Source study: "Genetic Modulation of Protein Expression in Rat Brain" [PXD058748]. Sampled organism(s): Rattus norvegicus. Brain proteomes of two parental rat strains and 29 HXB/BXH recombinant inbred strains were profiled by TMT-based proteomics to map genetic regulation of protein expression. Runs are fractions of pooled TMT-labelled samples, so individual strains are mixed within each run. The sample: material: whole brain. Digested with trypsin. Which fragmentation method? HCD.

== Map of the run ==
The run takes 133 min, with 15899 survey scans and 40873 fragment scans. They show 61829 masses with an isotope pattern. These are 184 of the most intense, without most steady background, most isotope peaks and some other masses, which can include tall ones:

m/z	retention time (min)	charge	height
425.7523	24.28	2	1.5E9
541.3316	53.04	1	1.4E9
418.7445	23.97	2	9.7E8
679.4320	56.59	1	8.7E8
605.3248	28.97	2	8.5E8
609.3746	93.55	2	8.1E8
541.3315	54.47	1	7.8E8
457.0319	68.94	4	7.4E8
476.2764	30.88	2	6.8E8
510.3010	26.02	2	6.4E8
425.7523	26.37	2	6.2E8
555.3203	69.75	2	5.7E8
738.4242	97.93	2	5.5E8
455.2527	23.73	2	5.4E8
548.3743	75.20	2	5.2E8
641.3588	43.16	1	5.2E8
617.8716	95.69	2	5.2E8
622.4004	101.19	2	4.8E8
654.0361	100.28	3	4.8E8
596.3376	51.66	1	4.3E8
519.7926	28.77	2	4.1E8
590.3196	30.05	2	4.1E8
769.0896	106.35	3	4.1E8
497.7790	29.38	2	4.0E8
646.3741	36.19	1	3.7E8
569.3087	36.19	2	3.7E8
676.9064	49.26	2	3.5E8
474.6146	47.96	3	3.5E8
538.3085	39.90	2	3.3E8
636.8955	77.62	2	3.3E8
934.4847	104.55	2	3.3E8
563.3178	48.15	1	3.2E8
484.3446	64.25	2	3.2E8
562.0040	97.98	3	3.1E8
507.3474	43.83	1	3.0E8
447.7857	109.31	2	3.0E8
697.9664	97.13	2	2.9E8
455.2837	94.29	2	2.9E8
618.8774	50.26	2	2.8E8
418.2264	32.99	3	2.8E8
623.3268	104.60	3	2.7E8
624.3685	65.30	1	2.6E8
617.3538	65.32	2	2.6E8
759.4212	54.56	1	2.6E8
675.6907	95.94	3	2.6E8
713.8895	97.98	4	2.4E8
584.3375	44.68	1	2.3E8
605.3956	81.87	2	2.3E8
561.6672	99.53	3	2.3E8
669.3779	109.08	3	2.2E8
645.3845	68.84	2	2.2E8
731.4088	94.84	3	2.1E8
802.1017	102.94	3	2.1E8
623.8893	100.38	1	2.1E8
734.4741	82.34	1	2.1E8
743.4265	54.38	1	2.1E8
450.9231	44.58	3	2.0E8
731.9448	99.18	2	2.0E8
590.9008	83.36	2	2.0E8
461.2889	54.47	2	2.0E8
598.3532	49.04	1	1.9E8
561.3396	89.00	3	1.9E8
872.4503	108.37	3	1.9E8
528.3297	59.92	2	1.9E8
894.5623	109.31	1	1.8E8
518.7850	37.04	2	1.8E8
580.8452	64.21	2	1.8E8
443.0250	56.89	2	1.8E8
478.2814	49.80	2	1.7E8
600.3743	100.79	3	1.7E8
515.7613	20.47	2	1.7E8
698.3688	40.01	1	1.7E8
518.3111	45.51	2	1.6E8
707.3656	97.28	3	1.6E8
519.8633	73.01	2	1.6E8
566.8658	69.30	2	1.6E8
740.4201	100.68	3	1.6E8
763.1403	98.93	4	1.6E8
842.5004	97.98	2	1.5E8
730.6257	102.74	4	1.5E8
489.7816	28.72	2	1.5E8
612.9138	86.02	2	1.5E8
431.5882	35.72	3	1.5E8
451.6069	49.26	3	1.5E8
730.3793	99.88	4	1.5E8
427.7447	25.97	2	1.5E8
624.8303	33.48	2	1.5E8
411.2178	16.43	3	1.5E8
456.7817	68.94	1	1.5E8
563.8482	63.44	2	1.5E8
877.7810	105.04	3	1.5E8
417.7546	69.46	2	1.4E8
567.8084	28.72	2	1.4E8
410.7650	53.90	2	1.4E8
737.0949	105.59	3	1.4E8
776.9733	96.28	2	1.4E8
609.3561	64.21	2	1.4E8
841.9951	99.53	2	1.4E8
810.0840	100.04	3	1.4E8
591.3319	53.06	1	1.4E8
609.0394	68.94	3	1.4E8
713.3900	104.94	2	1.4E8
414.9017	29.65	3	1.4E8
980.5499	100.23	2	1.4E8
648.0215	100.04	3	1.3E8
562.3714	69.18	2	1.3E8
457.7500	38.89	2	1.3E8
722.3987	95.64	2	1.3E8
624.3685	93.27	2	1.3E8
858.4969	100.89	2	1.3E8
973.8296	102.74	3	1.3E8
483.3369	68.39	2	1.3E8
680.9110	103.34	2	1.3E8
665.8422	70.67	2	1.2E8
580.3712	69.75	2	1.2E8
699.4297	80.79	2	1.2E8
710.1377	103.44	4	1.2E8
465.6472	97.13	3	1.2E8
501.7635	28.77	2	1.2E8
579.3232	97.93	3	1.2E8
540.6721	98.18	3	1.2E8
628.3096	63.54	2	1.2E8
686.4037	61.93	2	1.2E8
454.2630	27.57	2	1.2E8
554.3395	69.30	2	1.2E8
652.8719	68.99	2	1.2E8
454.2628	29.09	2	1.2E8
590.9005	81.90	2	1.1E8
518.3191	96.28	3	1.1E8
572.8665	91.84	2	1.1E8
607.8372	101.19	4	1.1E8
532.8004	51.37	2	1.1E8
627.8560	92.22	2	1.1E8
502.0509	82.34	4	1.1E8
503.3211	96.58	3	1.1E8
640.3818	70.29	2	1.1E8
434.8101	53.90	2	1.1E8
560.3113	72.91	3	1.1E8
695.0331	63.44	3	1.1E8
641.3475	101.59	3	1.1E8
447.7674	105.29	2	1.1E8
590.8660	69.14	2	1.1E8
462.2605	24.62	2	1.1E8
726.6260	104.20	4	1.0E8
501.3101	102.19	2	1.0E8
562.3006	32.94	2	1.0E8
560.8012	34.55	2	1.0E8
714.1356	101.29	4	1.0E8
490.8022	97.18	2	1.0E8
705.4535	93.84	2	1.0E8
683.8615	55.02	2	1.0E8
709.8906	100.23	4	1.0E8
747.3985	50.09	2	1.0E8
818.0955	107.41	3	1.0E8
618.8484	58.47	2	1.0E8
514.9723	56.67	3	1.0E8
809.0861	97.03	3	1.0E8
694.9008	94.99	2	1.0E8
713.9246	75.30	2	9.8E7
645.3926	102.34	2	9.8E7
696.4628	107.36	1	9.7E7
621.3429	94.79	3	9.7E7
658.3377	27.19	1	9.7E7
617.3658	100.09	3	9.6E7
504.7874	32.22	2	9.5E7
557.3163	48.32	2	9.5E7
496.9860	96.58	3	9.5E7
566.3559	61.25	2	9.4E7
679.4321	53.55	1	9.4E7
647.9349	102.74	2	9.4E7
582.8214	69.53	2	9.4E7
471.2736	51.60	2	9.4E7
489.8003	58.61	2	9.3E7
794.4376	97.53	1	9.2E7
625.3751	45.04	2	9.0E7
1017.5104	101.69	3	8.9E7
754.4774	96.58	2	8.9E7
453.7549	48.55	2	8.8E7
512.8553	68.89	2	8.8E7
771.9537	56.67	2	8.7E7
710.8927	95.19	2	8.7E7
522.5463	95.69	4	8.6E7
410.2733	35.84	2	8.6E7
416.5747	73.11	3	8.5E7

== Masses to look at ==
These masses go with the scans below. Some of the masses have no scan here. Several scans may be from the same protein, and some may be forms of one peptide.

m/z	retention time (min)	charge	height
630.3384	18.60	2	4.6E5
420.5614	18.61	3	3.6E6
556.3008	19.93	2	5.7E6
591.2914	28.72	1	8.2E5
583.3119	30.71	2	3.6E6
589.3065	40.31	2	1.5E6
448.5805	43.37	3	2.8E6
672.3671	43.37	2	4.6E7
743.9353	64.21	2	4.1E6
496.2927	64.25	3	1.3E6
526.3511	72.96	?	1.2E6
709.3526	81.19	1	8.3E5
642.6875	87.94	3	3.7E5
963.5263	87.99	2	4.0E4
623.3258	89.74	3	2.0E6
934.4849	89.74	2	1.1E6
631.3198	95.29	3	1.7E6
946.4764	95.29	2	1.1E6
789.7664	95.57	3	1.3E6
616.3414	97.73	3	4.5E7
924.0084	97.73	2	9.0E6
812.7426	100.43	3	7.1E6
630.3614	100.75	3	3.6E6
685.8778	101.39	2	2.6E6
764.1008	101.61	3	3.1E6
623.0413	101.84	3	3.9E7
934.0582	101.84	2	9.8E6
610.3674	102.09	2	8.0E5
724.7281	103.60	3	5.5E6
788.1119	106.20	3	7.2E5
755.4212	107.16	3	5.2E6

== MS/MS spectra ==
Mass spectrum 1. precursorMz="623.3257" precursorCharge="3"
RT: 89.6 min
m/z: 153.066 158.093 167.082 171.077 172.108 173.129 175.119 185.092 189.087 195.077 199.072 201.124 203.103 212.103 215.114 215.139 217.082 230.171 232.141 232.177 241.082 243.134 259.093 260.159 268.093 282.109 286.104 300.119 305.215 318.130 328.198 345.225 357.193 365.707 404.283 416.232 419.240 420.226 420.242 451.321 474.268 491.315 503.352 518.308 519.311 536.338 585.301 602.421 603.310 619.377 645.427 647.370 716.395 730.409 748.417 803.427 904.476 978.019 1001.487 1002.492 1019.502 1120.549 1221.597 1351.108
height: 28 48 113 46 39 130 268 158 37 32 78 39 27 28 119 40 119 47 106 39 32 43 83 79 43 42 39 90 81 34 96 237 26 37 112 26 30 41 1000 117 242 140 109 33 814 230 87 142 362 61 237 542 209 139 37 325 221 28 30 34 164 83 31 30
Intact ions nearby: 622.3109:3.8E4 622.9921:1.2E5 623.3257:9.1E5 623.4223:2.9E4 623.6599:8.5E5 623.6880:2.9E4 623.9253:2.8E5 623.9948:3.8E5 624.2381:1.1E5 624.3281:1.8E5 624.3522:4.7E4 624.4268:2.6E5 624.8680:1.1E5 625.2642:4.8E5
Fragment annotation:
158.093,y1-NH3
171.077,int TS-H2O
173.129,int SI-CO
175.119,y1
185.092,int TT-H2O
189.087,int TS
199.072,int TD-H2O
201.124,int SI
203.103,int TT
215.114,y2-NH3
215.139,int IE-CO
217.082,int TD
232.141,y2
241.082,int EE-H2O
243.134,int IE
259.093,int EE
300.119,int TTD-H2O
305.215,whole tag
318.130,int TTD
328.198,y3-NH3
345.225,y3
420.242,b1
474.268,y4
491.315,a2
519.311,b2
585.301,y5-H2O
603.310,y5
619.377,a3
647.370,b3
716.395,y6
730.409,b4-H2O
748.417,b4
803.427,y7
904.476,y8
1001.487,y9-H2O
1002.492,y9-H2O iso1
1019.502,y9
1120.549,y10
1221.597,y11
Peptide: [+304.2071]-DVQTTDTSIEELGR (almost certain)
From: Stomatin-like protein 2, mitochondrial (Stoml2, Q4FZT0)

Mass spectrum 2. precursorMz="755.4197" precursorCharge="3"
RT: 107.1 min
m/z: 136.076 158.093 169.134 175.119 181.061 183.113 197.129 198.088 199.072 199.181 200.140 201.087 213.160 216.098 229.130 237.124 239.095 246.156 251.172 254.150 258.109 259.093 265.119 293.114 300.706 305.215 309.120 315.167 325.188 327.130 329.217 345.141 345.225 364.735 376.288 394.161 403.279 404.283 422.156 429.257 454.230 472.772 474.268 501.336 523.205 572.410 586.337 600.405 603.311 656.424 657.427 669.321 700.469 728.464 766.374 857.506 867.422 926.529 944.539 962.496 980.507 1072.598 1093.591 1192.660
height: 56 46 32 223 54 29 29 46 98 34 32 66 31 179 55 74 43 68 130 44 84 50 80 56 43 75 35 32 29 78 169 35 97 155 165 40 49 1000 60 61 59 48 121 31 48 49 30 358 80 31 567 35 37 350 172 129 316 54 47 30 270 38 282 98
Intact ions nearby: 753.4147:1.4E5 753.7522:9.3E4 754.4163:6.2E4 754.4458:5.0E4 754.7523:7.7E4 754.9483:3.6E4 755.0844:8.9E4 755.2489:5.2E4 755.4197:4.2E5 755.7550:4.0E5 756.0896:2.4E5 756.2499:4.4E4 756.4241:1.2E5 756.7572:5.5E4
Fragment annotation:
136.076,immonium Y
158.093,y1-NH3
169.134,int PV-CO
175.119,y1
197.129,int PV
198.088,int SQ-H2O
201.087,int AE
213.160,int VL
216.098,int SQ
229.130,y2-NH3
237.124,int TY-CO
246.156,y2
254.150,int PVG
258.109,int GAE
259.093,int EE
265.119,int TY
293.114,int YE
305.215,whole tag
315.167,int SQV
325.188,int PVGA
327.130,int ESQ-H2O
345.141,int ESQ
345.225,y3
376.288,a1
394.161,int TYE
404.283,b1
422.156,int YEE
454.230,int PVGAE
474.268,y4
501.336,b2
523.205,int TYEE
572.410,a3
600.405,b3
603.311,y5
657.427,b4
700.469,a5
728.464,b5
766.374,y6
857.506,b6
867.422,y7
926.529,b7-H2O
944.539,b7
962.496,y8-H2O
980.507,y8
1072.598,b8
1093.591,y9
1192.660,y10
Peptide: [+304.2071]-VPVGAESQVLLTYEEVAR (almost certain)
From: MAGUK p55 subfamily member 3 (Mpp3, O88954)

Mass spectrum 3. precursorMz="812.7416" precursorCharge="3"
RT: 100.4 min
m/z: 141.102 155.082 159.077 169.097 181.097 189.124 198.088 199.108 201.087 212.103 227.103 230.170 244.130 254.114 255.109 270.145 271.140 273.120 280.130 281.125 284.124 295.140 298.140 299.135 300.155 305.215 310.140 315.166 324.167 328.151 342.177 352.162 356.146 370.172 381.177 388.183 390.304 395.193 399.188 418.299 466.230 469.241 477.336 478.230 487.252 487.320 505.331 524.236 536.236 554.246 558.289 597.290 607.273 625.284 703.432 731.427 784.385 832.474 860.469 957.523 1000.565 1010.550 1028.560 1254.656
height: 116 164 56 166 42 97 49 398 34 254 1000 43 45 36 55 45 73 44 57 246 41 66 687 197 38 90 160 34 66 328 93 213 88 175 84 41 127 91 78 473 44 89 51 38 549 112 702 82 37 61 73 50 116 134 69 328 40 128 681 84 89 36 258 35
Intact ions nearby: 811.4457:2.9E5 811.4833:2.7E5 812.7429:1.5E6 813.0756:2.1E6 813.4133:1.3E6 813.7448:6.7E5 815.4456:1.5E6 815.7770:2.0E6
Fragment annotation:
189.124,y2
212.103,int PGG
273.120,int GGSA
280.130,int EPA-H2O
298.140,int EPA
299.135,int PGGS
305.215,whole tag
310.140,int PET-H2O
315.166,y4-H2O
328.151,int PET
356.146,int PEE
370.172,int PGGSA
390.304,a1
395.193,int EPAP
399.188,int APET
418.299,b1
466.230,int PAPEA
469.241,y6-H2O
477.336,a2
487.252,y6
487.320,b2-H2O
505.331,b2
524.236,int PEEPA
554.246,int PETPE
558.289,y7
625.284,int PEAPET
703.432,a4
731.427,b4
784.385,y9
832.474,a5
860.469,b5
957.523,b6
1000.565,a7
1010.550,b7-H2O
1028.560,b7
1254.656,b9
Peptide: [+304.2071]-LSPEEPAPEAPETPEAPGGSAV (almost certain)
From: TSC22 domain family protein 3 (Tsc22d3, Q9EQZ1)

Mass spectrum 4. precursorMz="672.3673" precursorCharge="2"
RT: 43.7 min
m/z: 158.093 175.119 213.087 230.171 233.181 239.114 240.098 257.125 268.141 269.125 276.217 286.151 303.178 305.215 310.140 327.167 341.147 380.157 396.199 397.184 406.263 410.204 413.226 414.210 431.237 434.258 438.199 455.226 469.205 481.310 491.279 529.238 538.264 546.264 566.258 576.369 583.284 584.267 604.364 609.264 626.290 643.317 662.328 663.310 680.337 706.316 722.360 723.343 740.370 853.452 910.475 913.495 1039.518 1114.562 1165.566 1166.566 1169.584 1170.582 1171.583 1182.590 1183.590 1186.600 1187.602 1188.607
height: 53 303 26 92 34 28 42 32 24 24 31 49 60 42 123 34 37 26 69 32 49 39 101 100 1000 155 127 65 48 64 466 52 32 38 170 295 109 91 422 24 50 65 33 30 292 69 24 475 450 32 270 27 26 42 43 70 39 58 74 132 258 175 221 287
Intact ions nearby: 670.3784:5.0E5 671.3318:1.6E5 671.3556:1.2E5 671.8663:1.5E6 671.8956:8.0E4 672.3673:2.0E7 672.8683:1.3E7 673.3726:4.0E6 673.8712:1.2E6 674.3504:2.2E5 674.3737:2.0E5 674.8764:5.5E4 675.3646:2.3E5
Fragment annotation:
158.093,y1-NH3
175.119,y1
213.087,int PD
257.125,int QQ
286.151,y2-NH3
303.178,y2
305.215,whole tag
310.140,int PPD
341.147,int PDQ
406.263,a1
413.226,y3-H2O
414.210,y3-NH3
431.237,y3
434.258,b1
438.199,int PPDQ
469.205,int PDQQ
491.279,b2
529.238,y4-NH3
546.264,y4
566.258,int PPDQQ
576.369,a3
604.364,b3
626.290,y5-NH3
643.317,y5
722.360,y6-H2O
723.343,y6-NH3
740.370,y6
853.452,y7
910.475,y8
913.495,b6
Peptide: [+304.2071]-EGIPPDQQR (almost certain)
From: Ubiquitin-ribosomal protein eL40 fusion protein (Uba52, P62986) (or a close relative)

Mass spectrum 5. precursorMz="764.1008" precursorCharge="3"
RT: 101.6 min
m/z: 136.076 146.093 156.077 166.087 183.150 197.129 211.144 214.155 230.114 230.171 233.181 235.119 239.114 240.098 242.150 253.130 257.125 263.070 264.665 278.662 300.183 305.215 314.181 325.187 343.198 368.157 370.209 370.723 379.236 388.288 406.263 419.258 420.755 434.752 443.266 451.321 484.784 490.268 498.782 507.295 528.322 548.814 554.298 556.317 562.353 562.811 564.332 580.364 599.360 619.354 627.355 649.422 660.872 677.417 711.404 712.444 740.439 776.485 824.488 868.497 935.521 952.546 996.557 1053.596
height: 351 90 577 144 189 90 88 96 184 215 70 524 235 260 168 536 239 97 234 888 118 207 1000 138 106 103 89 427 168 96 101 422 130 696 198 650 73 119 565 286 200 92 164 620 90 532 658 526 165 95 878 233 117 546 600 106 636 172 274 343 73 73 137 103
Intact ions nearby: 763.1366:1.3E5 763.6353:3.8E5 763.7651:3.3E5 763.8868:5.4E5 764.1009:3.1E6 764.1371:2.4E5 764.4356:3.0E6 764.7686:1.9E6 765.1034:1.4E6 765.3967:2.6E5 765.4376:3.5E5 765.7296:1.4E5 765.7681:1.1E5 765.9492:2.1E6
Fragment annotation:
214.155,int LQ-CO
230.114,int TQ
242.150,int LQ
257.125,int QQ
278.662,b2(2+)
305.215,whole tag
314.181,b3(2+)
325.187,int QLT-H2O
343.198,int QLT
370.209,int LQQ
370.723,b4(2+)
419.258,b1
434.752,b5(2+)
451.321,y1
490.268,b6-NH3(2+)
498.782,b6(2+)
528.322,a2
554.298,b7-NH3(2+)
556.317,b2
562.353,y2-H2O
562.811,b7(2+)
580.364,y2
599.360,a3
619.354,b8(2+)
627.355,b3
660.872,b9-H2O(2+)
711.404,y3
712.444,a4
740.439,b4
824.488,y4
868.497,b5
935.521,y5-NH3
952.546,y5
996.557,b6
1053.596,y6
Peptide: [+304.2071]-NHALQQQLTQLMEK[+304.2071] (almost certain)
From: Early endosome antigen 1 (Eea1, A0A8I6AIN6)

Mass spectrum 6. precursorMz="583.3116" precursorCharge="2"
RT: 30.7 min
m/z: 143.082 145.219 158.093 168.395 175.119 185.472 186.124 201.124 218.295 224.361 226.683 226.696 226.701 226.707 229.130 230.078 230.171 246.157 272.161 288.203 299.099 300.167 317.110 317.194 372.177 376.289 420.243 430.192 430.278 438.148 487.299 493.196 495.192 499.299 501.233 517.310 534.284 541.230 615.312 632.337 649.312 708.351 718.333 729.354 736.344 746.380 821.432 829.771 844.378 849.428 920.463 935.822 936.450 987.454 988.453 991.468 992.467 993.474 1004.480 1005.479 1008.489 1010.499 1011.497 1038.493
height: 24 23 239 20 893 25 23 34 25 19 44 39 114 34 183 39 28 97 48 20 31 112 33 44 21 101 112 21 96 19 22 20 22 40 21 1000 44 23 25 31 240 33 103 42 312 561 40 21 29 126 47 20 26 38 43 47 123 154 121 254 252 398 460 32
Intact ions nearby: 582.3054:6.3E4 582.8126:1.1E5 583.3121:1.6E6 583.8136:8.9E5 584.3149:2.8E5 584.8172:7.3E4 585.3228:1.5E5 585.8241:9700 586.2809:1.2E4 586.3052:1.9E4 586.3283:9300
Fragment annotation:
143.082,int AA
158.093,y1-NH3
175.119,y1
201.124,int SL
229.130,y2-NH3
230.078,int ND
246.157,y2
272.161,int SLA
299.099,int NDS-H2O
300.167,y3-NH3
317.110,int NDS
317.194,y3
420.243,b1
430.192,int NDSL
430.278,y4
499.299,y5-H2O
517.310,y5
534.284,b2
615.312,y6-NH3
632.337,y6
649.312,b3
708.351,a4
718.333,b4-H2O
729.354,y7-NH3
736.344,b4
746.380,y7
821.432,a5
849.428,b5
920.463,b6
Peptide: [+304.2071]-DNDSLAAR (almost certain)
From: Delta-1-pyrroline-5-carboxylate synthase (Aldh18a1, A0A8I6AAN3)

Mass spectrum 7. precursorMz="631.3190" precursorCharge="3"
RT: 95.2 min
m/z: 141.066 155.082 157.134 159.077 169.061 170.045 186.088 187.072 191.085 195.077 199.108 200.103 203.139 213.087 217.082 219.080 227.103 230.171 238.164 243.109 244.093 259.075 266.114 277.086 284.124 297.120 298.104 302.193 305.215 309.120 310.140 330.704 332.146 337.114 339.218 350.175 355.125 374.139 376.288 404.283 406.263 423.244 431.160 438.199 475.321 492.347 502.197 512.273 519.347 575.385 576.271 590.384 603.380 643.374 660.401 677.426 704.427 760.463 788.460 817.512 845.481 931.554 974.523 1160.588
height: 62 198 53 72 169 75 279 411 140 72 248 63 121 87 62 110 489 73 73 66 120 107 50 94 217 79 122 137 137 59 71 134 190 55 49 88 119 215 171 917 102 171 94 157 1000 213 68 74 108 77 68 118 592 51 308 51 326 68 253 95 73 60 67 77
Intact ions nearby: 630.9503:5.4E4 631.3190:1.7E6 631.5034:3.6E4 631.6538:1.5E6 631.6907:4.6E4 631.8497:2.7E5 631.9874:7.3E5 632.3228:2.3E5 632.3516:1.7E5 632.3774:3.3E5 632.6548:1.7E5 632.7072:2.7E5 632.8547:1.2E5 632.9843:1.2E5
Fragment annotation:
203.139,y2
243.109,int GQG
244.093,int GEG
266.114,int GPE-H2O
284.124,int GPE
305.215,whole tag
350.175,y3
374.139,int PEM[+15.9949]
376.288,a1
404.283,b1
431.160,int GPEM[+15.9949]
475.321,b2
512.273,y5-CH4SO
575.385,a3
576.271,y5
603.380,b3
643.374,b4-NH3
660.401,b4
760.463,a5
788.460,b5
845.481,b6
974.523,b7
1160.588,b9
Peptide: [+304.2071]-VAQGQGEGEVGPEM[+15.9949]AL (almost certain)
From: NADH dehydrogenase [ubiquinone] 1 beta subcomplex subunit 7 (Ndufb7, D3ZLT1)

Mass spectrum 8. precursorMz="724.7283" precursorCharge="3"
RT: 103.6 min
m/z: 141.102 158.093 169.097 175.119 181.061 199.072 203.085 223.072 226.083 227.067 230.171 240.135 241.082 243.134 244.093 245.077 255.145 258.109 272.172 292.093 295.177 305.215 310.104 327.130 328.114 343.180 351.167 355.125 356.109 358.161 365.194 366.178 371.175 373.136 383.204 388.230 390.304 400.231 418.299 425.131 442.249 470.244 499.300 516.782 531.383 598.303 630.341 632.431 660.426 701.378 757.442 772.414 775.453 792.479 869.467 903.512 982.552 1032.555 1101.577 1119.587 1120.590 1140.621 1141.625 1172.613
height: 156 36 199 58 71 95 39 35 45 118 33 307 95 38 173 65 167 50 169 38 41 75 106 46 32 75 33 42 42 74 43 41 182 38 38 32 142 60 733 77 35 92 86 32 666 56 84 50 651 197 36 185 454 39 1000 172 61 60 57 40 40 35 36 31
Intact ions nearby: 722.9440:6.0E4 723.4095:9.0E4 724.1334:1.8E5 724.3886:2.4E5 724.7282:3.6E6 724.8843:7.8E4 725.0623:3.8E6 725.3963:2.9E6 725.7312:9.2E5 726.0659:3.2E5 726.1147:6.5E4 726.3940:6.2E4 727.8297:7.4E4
Fragment annotation:
141.102,int PA-CO
158.093,y1-NH3
169.097,int PA
175.119,y1
203.085,int AM
227.067,int ED-H2O
240.135,int PAA
243.134,int LE
244.093,int DQ
245.077,int ED
255.145,y2-NH3
258.109,int QE
272.172,y2
305.215,whole tag
355.125,int EDQ-H2O
358.161,int LED
371.175,int PAAM
373.136,int EDQ
383.204,y3-NH3
390.304,a1
400.231,y3
418.299,b1
470.244,int PAAMV
499.300,y4
531.383,b2
598.303,int PAAMVQ
630.341,y5
632.431,a3
660.426,b3
701.378,y6
757.442,b4-H2O
772.414,y7
775.453,b4
869.467,y8
903.512,b5
982.552,y9
1032.555,b6
1101.577,b7-H2O
1119.587,b7
1120.590,b7 iso1
1140.621,y11
1141.625,y11 iso1
1172.613,b8-H2O
Peptide: [+304.2071]-ILEDQESALPAAMVQPR (almost certain)
From: 6-phosphogluconolactonase (Pgls, P85971)

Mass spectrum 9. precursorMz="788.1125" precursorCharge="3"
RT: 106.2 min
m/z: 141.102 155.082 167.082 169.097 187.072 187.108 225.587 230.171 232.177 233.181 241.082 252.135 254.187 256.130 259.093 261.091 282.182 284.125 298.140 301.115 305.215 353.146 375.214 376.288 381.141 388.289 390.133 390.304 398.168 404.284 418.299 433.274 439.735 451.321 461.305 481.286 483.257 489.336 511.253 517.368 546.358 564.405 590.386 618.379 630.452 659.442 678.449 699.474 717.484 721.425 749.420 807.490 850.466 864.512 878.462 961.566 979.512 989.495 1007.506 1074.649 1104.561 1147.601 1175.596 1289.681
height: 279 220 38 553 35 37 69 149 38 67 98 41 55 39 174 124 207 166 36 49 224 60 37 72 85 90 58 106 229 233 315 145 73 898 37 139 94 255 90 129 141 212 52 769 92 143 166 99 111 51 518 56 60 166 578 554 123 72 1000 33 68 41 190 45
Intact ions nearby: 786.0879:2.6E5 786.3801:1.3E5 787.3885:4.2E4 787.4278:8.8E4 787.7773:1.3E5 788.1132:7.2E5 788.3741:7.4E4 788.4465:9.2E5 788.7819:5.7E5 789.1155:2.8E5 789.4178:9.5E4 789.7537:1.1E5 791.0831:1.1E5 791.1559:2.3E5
Fragment annotation:
141.102,int PA-CO
155.082,int PG
169.097,int PA
187.072,int GE
241.082,int EE-H2O
259.093,int EE
261.091,int EM
282.182,int PAL
284.125,int PGE
298.140,int EPA
301.115,int GEN
305.215,whole tag
390.133,int EME
390.304,a1
398.168,int PGEN
418.299,b1
451.321,y1
481.286,y6(2+)
489.336,b2
511.253,int PGENI
564.405,y2
590.386,a3
618.379,b3
678.449,y3
721.425,a4
749.420,b4
807.490,y4
850.466,a5
864.512,y5
878.462,b5
961.566,y6
979.512,a6
989.495,b6-H2O
1007.506,b6
1074.649,y7
1104.561,b7
1147.601,a8
1175.596,b8
Peptide: [+304.2071]-LAEMEEPALLPGENIK[+304.2071] (almost certain)
From: Phosphatidylinositol-3,5-bisphosphate 3-phosphatase MTMR2 (Mtmr2, A6JN73)

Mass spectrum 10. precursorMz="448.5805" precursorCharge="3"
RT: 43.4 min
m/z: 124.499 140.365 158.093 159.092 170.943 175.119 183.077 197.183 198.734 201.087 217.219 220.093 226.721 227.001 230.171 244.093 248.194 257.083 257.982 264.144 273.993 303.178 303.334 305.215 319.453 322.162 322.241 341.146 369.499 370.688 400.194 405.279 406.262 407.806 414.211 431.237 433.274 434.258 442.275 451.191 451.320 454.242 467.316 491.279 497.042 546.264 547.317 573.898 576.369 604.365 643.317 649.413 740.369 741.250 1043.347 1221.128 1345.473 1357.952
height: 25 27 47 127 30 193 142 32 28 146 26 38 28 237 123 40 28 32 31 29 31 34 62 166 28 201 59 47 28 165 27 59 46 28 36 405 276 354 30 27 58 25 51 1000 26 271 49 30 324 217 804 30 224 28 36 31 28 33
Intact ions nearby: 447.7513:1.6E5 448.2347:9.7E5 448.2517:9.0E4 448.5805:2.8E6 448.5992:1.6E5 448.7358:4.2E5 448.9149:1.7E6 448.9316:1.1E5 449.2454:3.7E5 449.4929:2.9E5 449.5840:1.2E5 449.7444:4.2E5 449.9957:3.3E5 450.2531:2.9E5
The same neutral mass as scan 4, at another charge and at about the same time. Shared peaks include scan 4's b2, b3, y1, y2, y3, y4, y5 and y6.
Fragment annotation:
158.093,y1-NH3
175.119,y1
244.093,int DQ
303.178,y2
305.215,whole tag
322.162,y5(2+)
341.146,int PDQ
370.688,y6(2+)
406.262,a1
414.211,y3-NH3
431.237,y3
434.258,b1
491.279,b2
546.264,y4
576.369,a3
604.365,b3
643.317,y5
740.369,y6
Peptide: [+304.2071]-EGIPPDQQR (almost certain)
From: Ubiquitin-ribosomal protein eL40 fusion protein (Uba52, P62986) (or a close relative)

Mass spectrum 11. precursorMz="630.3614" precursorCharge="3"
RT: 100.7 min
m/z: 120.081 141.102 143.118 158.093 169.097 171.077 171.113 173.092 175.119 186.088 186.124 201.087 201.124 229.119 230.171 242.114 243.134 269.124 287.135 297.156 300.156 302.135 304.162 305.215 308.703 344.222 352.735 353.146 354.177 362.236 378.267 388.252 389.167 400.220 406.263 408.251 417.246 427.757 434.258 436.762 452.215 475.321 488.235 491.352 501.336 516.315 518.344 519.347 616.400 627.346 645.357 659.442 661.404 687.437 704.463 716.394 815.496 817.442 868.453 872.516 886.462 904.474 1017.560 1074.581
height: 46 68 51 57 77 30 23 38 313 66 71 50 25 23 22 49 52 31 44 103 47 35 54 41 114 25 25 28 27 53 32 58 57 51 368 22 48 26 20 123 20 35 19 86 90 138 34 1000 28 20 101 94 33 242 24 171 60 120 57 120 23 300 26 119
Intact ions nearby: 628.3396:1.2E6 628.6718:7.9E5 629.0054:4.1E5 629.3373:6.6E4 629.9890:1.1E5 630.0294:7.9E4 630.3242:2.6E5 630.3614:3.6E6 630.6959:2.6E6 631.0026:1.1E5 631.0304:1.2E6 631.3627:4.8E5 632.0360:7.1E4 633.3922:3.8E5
Fragment annotation:
141.102,int PA-CO
143.118,int GL-CO
158.093,y1-NH3
169.097,int PA
171.113,int GL
173.092,int TA
175.119,y1
186.088,int QG
201.087,int AE
201.124,int LS
229.119,int EV
243.134,int LE
287.135,y2-NH3
297.156,int PAQ
300.156,int AEV
302.135,int TAE
304.162,y2
305.215,whole tag
354.177,int PAQG
378.267,a1
389.167,int STAE
400.220,y3-NH3
406.263,b1
417.246,y3
491.352,a2
501.336,b2-H2O
516.315,y4
519.347,b2
616.400,b3
627.346,y5-H2O
645.357,y5
659.442,a4
687.437,b4
716.394,y6
815.496,b5
817.442,y7
872.516,b6
886.462,y8-H2O
904.474,y8
1017.560,y9
1074.581,y10
Peptide: [+304.2071]-TLPAQGLSTAEVLER (almost certain)
From: Sphingosine-1-phosphate lyase 1 (Sgpl1, Q8CHN6)

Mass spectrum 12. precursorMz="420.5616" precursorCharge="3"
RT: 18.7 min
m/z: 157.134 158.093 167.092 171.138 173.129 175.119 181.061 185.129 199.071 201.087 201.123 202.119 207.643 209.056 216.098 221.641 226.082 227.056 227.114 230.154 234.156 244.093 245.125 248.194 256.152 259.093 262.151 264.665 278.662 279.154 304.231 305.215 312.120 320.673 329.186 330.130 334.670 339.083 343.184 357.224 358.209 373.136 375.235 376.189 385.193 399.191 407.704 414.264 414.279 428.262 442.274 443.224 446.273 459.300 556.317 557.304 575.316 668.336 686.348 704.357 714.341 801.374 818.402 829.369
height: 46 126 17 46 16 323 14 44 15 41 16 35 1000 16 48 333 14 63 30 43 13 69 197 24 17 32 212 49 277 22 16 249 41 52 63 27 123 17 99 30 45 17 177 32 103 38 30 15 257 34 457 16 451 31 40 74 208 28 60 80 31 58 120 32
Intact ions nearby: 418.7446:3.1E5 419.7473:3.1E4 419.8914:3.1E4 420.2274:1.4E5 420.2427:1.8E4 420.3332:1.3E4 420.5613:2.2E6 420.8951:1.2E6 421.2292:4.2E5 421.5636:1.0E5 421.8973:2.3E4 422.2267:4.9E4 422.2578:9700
Fragment annotation:
157.134,int AL-CO
158.093,y1-NH3
173.129,int LS-CO
175.119,y1
185.129,int AL
201.087,int EA
201.123,int LS
216.098,int NE-CO
221.641,b1(2+)
226.082,int NE-H2O
244.093,int NE
245.125,y2-NH3
259.093,int EE
262.151,y2
278.662,b2(2+)
279.154,y5-H2O(2+)
305.215,whole tag
312.120,int EEA-H2O
330.130,int EEA
334.670,b3-NH3(2+)
343.184,b3(2+)
357.224,y3-H2O
358.209,y3-NH3
373.136,int NEE
375.235,y3
399.191,b4-NH3(2+)
407.704,b4(2+)
414.279,a1
428.262,y4-H2O
442.274,b1
443.224,b5(2+)
446.273,y4
556.317,b2
557.304,y5-H2O
575.316,y5
668.336,b3-NH3
686.348,y6-H2O
704.357,y6
801.374,y7-NH3
818.402,y7
Peptide: [+304.2071]-HNEEALSR (almost certain)
From: Early endosome antigen 1 (Eea1, A0A8I6AIN6)

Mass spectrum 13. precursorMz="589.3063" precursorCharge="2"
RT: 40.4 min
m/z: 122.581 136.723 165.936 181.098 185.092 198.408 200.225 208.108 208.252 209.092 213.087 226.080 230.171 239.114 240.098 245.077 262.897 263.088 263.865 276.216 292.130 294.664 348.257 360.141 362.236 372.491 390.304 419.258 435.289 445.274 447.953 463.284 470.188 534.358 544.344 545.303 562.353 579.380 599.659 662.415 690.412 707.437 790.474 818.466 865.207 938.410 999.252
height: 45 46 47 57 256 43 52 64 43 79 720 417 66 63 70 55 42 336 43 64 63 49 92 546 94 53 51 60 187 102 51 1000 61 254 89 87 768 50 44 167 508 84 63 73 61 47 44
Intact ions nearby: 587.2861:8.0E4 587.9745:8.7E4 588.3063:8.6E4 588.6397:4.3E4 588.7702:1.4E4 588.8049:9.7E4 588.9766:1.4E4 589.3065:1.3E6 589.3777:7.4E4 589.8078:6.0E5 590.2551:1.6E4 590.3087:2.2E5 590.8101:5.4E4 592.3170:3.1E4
Fragment annotation:
185.092,int PD-CO
213.087,int PD
245.077,y2-H2O
263.088,y2
360.141,y3
362.236,b1
435.289,a2
445.274,b2-H2O
463.284,b2
470.188,y4-H2O
534.358,a3
544.344,b3-H2O
562.353,b3
662.415,a4
690.412,b4
790.474,a5
818.466,b5
Peptide: [+304.2071]-GTVQQPDE (almost certain)
From: Large ribosomal subunit protein uL6 (Rpl9, P17077)

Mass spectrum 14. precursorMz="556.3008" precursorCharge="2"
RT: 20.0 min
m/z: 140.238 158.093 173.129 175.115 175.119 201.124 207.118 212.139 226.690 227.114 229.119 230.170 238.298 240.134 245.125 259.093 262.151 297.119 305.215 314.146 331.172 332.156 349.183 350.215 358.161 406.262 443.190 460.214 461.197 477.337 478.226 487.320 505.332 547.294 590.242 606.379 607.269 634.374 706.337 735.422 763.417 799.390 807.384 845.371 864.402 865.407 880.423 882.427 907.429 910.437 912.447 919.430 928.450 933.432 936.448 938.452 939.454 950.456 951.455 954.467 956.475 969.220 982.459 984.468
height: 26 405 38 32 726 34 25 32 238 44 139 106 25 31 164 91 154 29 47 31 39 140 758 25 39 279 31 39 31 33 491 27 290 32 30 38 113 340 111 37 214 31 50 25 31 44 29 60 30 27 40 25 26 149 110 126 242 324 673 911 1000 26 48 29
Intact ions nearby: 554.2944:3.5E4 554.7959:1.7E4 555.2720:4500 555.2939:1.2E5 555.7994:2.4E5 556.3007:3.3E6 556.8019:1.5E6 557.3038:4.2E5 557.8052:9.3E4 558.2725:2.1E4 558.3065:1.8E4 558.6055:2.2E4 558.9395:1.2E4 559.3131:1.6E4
Fragment annotation:
158.093,y1-NH3
175.119,y1
201.124,int VE-CO
229.119,int VE
245.125,y2-NH3
259.093,int EE
262.151,y2
305.215,whole tag
331.172,y3-H2O
332.156,y3-NH3
349.183,y3
358.161,int VEE
406.262,b1
460.214,y4-H2O
461.197,y4-NH3
477.337,a2
478.226,y4
487.320,b2-H2O
505.332,b2
547.294,parent-H2O(2+)
590.242,y5-NH3
606.379,a3
607.269,y5
634.374,b3
706.337,y6
735.422,a4
763.417,b4
Peptide: [+304.2071]-TVEESSR (almost certain)
From: MAGUK p55 subfamily member 2 (Mpp2, D3ZAA9)

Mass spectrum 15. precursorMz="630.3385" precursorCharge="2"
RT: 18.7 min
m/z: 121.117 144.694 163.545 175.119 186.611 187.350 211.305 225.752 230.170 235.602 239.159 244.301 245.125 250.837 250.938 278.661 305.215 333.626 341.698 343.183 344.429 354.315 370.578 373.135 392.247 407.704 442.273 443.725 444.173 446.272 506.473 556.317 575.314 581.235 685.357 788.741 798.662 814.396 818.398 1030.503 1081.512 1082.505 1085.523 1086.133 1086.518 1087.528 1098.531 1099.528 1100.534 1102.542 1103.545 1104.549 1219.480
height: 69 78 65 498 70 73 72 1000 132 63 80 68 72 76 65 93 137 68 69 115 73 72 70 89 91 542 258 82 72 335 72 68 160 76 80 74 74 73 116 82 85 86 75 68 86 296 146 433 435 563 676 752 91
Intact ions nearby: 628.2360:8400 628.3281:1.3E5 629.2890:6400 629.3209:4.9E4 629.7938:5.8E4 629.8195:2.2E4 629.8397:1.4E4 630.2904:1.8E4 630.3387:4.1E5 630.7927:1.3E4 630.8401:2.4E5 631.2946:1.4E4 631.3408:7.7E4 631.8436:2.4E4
Same neutral mass as scan 12, in a different charge state and at about the same time. Recurring here: scan 12's b1, b2, b4(2+), y1, y4, y5 and y7.
Fragment annotation:
175.119,y1
245.125,y2-NH3
305.215,whole tag
373.135,int NEE
407.704,b4(2+)
442.273,b1
444.173,int NEEA
446.272,y4
556.317,b2
575.314,y5
685.357,b3
814.396,b4
818.398,y7
Peptide: [+304.2071]-HNEEALSR (highly likely)
From: Early endosome antigen 1 (Eea1, A0A8I6AIN6)

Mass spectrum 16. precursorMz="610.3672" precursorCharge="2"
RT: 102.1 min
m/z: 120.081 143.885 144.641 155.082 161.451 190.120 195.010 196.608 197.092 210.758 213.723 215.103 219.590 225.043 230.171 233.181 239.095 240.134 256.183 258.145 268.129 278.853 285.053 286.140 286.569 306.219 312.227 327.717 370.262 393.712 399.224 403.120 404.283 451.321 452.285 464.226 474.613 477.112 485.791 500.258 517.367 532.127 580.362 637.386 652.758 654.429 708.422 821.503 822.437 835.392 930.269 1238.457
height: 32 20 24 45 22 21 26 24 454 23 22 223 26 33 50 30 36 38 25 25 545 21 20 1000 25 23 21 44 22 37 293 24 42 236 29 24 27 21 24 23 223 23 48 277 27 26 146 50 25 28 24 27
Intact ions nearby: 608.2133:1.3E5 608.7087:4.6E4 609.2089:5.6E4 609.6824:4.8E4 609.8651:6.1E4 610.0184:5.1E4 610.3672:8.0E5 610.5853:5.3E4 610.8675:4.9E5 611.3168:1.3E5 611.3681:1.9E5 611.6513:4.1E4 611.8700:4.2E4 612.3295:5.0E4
Fragment annotation:
197.092,b2-H2O
215.103,b2
258.145,a3
268.129,b3-H2O
286.140,b3
399.224,b4
451.321,y1
580.362,y2
637.386,y3
708.422,y4
821.503,y5
Peptide: [+42.0106]-ATALLAGEK[+304.2071] (almost certain)
From: Pannexin-2 (Panx2, P60571)

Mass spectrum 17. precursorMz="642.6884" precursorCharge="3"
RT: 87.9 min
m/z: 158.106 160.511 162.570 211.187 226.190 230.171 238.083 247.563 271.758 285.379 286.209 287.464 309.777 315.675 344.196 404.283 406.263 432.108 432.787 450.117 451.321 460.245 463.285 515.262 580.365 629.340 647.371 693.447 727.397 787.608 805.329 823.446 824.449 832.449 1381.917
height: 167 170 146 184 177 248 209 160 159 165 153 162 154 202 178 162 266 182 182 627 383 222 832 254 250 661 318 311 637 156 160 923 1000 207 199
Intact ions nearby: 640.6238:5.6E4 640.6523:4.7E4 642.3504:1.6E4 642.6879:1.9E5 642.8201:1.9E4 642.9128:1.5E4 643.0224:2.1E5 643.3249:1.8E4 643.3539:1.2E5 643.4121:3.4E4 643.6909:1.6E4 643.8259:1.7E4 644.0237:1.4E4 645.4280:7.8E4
Fragment annotation:
406.263,b1
463.285,b2
515.262,y4-NH3
629.340,y5
647.371,b4
823.446,y7
832.449,b6
Peptide: [+304.2071]-TGPSGQSLAPPPPPYR (highly likely)
From: WAS/WASL interacting protein family, member 2 (Wipf2, D3ZUD3)

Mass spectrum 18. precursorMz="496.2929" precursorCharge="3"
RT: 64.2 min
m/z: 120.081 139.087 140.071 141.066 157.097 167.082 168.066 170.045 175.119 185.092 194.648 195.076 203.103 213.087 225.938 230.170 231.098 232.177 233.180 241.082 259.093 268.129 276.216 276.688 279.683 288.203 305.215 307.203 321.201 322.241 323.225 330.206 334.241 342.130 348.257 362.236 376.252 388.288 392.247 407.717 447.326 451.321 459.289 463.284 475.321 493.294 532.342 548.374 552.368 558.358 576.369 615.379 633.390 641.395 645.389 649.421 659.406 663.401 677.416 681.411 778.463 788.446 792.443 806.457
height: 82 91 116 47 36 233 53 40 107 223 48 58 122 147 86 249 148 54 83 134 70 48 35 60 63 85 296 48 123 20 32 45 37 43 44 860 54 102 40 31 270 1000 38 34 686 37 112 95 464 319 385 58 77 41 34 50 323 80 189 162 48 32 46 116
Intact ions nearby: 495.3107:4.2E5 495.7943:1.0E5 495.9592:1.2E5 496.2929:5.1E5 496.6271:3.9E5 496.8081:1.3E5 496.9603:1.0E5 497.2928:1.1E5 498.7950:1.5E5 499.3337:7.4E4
Fragment annotation:
185.092,int TT-H2O
203.103,int TT
213.087,int TE-H2O
231.098,int TE
241.082,int EE-H2O
259.093,int EE
276.688,y2(2+)
305.215,whole tag
334.241,a1
362.236,b1
447.326,a2
451.321,y1
475.321,b2
548.374,a3
552.368,y2
558.358,b3-H2O
576.369,b3
649.421,a4
659.406,b4-H2O
663.401,y3-H2O
677.416,b4
681.411,y3
778.463,a5
788.446,b5-H2O
792.443,y4-H2O
806.457,b5
Peptide: [+304.2071]-GLTTEETK[+304.2071] (almost certain)
From: Putative monooxygenase p33MONOX (P33monox, Q5U2R6)

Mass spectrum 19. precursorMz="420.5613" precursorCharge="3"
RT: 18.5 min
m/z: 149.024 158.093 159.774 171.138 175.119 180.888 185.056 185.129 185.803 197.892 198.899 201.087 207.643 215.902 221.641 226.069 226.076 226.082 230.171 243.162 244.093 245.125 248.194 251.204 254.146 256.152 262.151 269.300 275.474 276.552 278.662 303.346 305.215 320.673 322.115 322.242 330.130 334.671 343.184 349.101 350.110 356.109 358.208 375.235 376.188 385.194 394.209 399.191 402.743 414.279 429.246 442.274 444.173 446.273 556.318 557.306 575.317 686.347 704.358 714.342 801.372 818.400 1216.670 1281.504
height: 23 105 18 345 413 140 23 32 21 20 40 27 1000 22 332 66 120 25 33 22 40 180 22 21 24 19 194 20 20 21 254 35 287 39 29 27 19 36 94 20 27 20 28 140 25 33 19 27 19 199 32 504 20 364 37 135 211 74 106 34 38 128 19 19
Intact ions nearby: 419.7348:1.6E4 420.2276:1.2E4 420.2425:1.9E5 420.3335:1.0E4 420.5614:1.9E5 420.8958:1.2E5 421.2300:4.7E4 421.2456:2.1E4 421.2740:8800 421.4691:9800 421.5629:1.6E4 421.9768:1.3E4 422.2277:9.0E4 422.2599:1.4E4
The same neutral mass as scan 15, at another charge and at about the same time. Recurring here: that scan's b1, b2, y1, y4, y5 and y7.
Fragment annotation:
158.093,y1-NH3
175.119,y1
185.129,int AL
201.087,int EA
221.641,b1(2+)
226.082,int NE-H2O
244.093,int NE
245.125,y2-NH3
262.151,y2
278.662,b2(2+)
305.215,whole tag
330.130,int EEA
334.671,b3-NH3(2+)
343.184,b3(2+)
358.208,y3-NH3
375.235,y3
399.191,b4-NH3(2+)
414.279,a1
429.246,y4-NH3
442.274,b1
444.173,int NEEA
446.273,y4
556.318,b2
557.306,y5-H2O
575.317,y5
686.347,y6-H2O
704.358,y6
801.372,y7-NH3
818.400,y7
Peptide: [+304.2071]-HNEEALSR (almost certain)
From: Early endosome antigen 1 (Eea1, A0A8I6AIN6)

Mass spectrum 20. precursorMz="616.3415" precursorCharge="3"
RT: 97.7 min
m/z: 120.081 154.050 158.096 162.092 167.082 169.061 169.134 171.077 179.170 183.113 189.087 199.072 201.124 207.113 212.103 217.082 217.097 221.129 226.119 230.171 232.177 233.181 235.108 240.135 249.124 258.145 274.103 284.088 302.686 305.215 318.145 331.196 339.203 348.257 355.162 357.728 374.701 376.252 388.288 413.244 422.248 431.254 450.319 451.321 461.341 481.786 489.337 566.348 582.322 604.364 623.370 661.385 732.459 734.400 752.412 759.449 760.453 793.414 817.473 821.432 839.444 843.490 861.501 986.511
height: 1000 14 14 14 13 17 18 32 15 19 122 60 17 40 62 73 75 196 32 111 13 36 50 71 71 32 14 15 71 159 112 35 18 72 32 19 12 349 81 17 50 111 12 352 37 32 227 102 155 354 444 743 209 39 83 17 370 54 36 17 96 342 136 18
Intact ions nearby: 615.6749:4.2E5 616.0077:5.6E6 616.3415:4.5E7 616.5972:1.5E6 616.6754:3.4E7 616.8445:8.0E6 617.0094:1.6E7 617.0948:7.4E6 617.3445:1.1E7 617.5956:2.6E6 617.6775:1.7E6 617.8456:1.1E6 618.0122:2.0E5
Fragment annotation:
120.081,immonium F
183.113,int VT-H2O
189.087,int SE-CO
199.072,int SE-H2O
201.124,int VT
207.113,int FS-CO
217.082,int SE
217.097,int FS-H2O
221.129,int TF-CO
235.108,int FS
240.135,int GVT-H2O
249.124,int TF
258.145,int GVT
274.103,int SEG
305.215,whole tag
348.257,a1
376.252,b1
451.321,y1
461.341,a2
489.337,b2
566.348,y2
604.364,b3
623.370,y3
661.385,b4
732.459,a5
734.400,y4-H2O
752.412,y4
760.453,b5
821.432,y5-H2O
839.444,y5
843.490,b6-H2O
861.501,b6
986.511,y6
Peptide: [+304.2071]-AIDGVTFSEGDK[+304.2071] (almost certain)
From: Neural cell adhesion molecule 2 (Ncam2, Q6RKB3)

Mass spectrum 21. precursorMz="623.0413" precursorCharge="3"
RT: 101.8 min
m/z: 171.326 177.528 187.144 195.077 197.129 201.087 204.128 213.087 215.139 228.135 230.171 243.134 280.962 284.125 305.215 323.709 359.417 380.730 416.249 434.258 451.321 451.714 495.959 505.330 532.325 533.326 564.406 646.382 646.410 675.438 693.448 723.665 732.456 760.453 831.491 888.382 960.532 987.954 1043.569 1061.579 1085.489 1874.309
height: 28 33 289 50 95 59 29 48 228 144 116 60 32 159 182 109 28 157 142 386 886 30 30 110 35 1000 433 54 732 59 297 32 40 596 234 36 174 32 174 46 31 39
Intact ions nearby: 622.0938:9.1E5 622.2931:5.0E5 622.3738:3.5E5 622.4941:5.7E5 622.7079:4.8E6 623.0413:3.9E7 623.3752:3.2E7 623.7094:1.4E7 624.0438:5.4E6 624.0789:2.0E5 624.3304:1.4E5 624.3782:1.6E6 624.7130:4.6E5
Fragment annotation:
187.144,int TI-CO
197.129,int TI-H2O
201.087,int AE
215.139,int TI
228.135,int LN
243.134,int IE
305.215,whole tag
434.258,b1
451.321,y1
505.330,a2
533.326,b2
564.406,y2
646.410,b3
675.438,y3-H2O
693.448,y3
732.456,a4
760.453,b4
831.491,b5
960.532,b6
1043.569,b7-H2O
1061.579,b7
Peptide: [+304.2071]-EVLNAETIEIK[+304.2071] (almost certain)
From: Neural cell adhesion molecule 2 (Ncam2, Q6RKB3)

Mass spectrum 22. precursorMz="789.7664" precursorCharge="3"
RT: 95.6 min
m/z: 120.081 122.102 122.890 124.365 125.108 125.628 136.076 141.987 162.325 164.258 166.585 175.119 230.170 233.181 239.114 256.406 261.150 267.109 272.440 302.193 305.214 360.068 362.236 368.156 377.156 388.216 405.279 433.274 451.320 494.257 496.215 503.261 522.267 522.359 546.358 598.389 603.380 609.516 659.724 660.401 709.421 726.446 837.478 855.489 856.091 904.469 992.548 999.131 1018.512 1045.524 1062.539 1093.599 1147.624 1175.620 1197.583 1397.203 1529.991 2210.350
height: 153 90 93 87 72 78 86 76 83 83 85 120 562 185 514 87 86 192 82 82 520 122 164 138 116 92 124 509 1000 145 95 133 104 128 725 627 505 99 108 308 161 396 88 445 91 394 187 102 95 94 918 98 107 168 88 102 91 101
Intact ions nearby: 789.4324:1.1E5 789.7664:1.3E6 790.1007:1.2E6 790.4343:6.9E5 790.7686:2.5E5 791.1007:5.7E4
Fragment annotation:
120.081,immonium F
239.114,int TH
267.109,int HE
305.214,whole tag
362.236,b1
368.156,int THE
405.279,a2
433.274,b2
451.320,y1
496.215,int THEQ
546.358,b3
598.389,y2
603.380,b4
660.401,b5
709.421,y3-NH3
726.446,y3
837.478,y4-H2O
855.489,y4
904.469,b7
992.548,y5
1062.539,b9
1093.599,y6
1147.624,a10
1175.620,b10
Peptide: [+304.2071]-GALGGEDTGIVTHEQFK[+304.2071] (almost certain)
From: non-specific serine/threonine protein kinase (Pak6, A0ABK0LCF1)

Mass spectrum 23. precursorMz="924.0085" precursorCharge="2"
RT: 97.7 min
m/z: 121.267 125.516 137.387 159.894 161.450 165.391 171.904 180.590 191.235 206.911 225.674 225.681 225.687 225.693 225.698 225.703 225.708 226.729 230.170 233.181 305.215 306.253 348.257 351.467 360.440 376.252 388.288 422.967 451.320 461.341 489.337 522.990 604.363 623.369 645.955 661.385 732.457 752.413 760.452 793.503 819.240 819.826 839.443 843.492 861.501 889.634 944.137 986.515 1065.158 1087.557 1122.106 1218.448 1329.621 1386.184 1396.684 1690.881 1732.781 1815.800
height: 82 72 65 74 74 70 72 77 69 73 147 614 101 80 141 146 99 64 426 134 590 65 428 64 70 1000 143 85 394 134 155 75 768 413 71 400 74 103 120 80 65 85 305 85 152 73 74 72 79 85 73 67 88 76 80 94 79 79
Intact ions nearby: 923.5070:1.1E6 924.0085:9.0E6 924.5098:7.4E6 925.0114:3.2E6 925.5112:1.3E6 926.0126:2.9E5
The same neutral mass as scan 20, at another charge and at about the same time. Recurring here: scan 20's b4, b5, b6, y1, y3, y4, y5 and y6.
Fragment annotation:
305.215,whole tag
348.257,a1
376.252,b1
451.320,y1
461.341,a2
489.337,b2
604.363,b3
623.369,y3
661.385,b4
732.457,a5
752.413,y4
760.452,b5
839.443,y5
843.492,b6-H2O
861.501,b6
986.515,y6
1087.557,y7
1396.684,b11
Peptide: [+304.2071]-AIDGVTFSEGDK[+304.2071] (almost certain)
From: Neural cell adhesion molecule 2 (Ncam2, Q6RKB3)

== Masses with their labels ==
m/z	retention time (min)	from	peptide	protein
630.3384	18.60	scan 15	[+304.2071]-HNEEALSR	Eea1
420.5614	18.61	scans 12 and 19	[+304.2071]-HNEEALSR	Eea1
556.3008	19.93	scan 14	[+304.2071]-TVEESSR	Mpp2
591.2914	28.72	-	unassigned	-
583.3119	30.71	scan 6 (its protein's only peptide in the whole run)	[+304.2071]-DNDSLAAR	Aldh18a1 (rests on one peptide)
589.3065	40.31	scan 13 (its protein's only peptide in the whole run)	[+304.2071]-GTVQQPDE	Rpl9 (rests on one peptide)
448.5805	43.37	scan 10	[+304.2071]-EGIPPDQQR	Uba52 (or a close relative)
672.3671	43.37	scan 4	[+304.2071]-EGIPPDQQR	Uba52 (or a close relative)
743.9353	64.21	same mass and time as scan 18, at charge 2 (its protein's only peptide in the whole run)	[+304.2071]-GLTTEETK[+304.2071]	P33monox (rests on one peptide)
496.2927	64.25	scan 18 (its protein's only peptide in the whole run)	[+304.2071]-GLTTEETK[+304.2071]	P33monox (rests on one peptide)
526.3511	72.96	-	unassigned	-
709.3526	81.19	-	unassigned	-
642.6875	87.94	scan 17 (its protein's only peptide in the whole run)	[+304.2071]-TGPSGQSLAPPPPPYR	Wipf2 (rests on one peptide)
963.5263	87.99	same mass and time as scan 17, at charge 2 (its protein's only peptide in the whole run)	[+304.2071]-TGPSGQSLAPPPPPYR	Wipf2 (rests on one peptide)
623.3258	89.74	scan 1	[+304.2071]-DVQTTDTSIEELGR	Stoml2
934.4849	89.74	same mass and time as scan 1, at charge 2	[+304.2071]-DVQTTDTSIEELGR	Stoml2
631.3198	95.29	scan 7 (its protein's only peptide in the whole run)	[+304.2071]-VAQGQGEGEVGPEM[+15.9949]AL	Ndufb7 (rests on one peptide)
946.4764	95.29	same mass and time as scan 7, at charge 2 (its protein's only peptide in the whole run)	[+304.2071]-VAQGQGEGEVGPEM[+15.9949]AL	Ndufb7 (rests on one peptide)
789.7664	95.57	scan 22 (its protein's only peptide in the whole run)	[+304.2071]-GALGGEDTGIVTHEQFK[+304.2071]	Pak6 (rests on one peptide)
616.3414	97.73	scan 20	[+304.2071]-AIDGVTFSEGDK[+304.2071]	Ncam2
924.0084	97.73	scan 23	[+304.2071]-AIDGVTFSEGDK[+304.2071]	Ncam2
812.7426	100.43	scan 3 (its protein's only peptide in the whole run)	[+304.2071]-LSPEEPAPEAPETPEAPGGSAV	Tsc22d3 (rests on one peptide)
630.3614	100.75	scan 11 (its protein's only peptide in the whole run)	[+304.2071]-TLPAQGLSTAEVLER	Sgpl1 (rests on one peptide)
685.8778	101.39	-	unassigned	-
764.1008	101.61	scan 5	[+304.2071]-NHALQQQLTQLMEK[+304.2071]	Eea1
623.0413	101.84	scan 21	[+304.2071]-EVLNAETIEIK[+304.2071]	Ncam2
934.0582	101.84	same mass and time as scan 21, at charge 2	[+304.2071]-EVLNAETIEIK[+304.2071]	Ncam2
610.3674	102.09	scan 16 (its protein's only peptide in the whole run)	[+42.0106]-ATALLAGEK[+304.2071]	Panx2 (rests on one peptide)
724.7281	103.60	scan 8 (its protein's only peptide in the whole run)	[+304.2071]-ILEDQESALPAAMVQPR	Pgls (rests on one peptide)
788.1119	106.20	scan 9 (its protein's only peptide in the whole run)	[+304.2071]-LAEMEEPALLPGENIK[+304.2071]	Mtmr2 (rests on one peptide)
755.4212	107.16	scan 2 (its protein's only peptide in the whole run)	[+304.2071]-VPVGAESQVLLTYEEVAR	Mpp3 (rests on one peptide)

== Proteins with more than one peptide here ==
- Scans 5, 12, 15 and 19: 2 peptides of Early endosome antigen 1 (Eea1, A0A8I6AIN6). These scans cover residues 472-479 and 717-730 of its 1558 residues.
- Scans 20, 21 and 23: 2 peptides of Neural cell adhesion molecule 2 (Ncam2, Q6RKB3). These scans cover residues 337-348 and 812-822 of its 837 residues.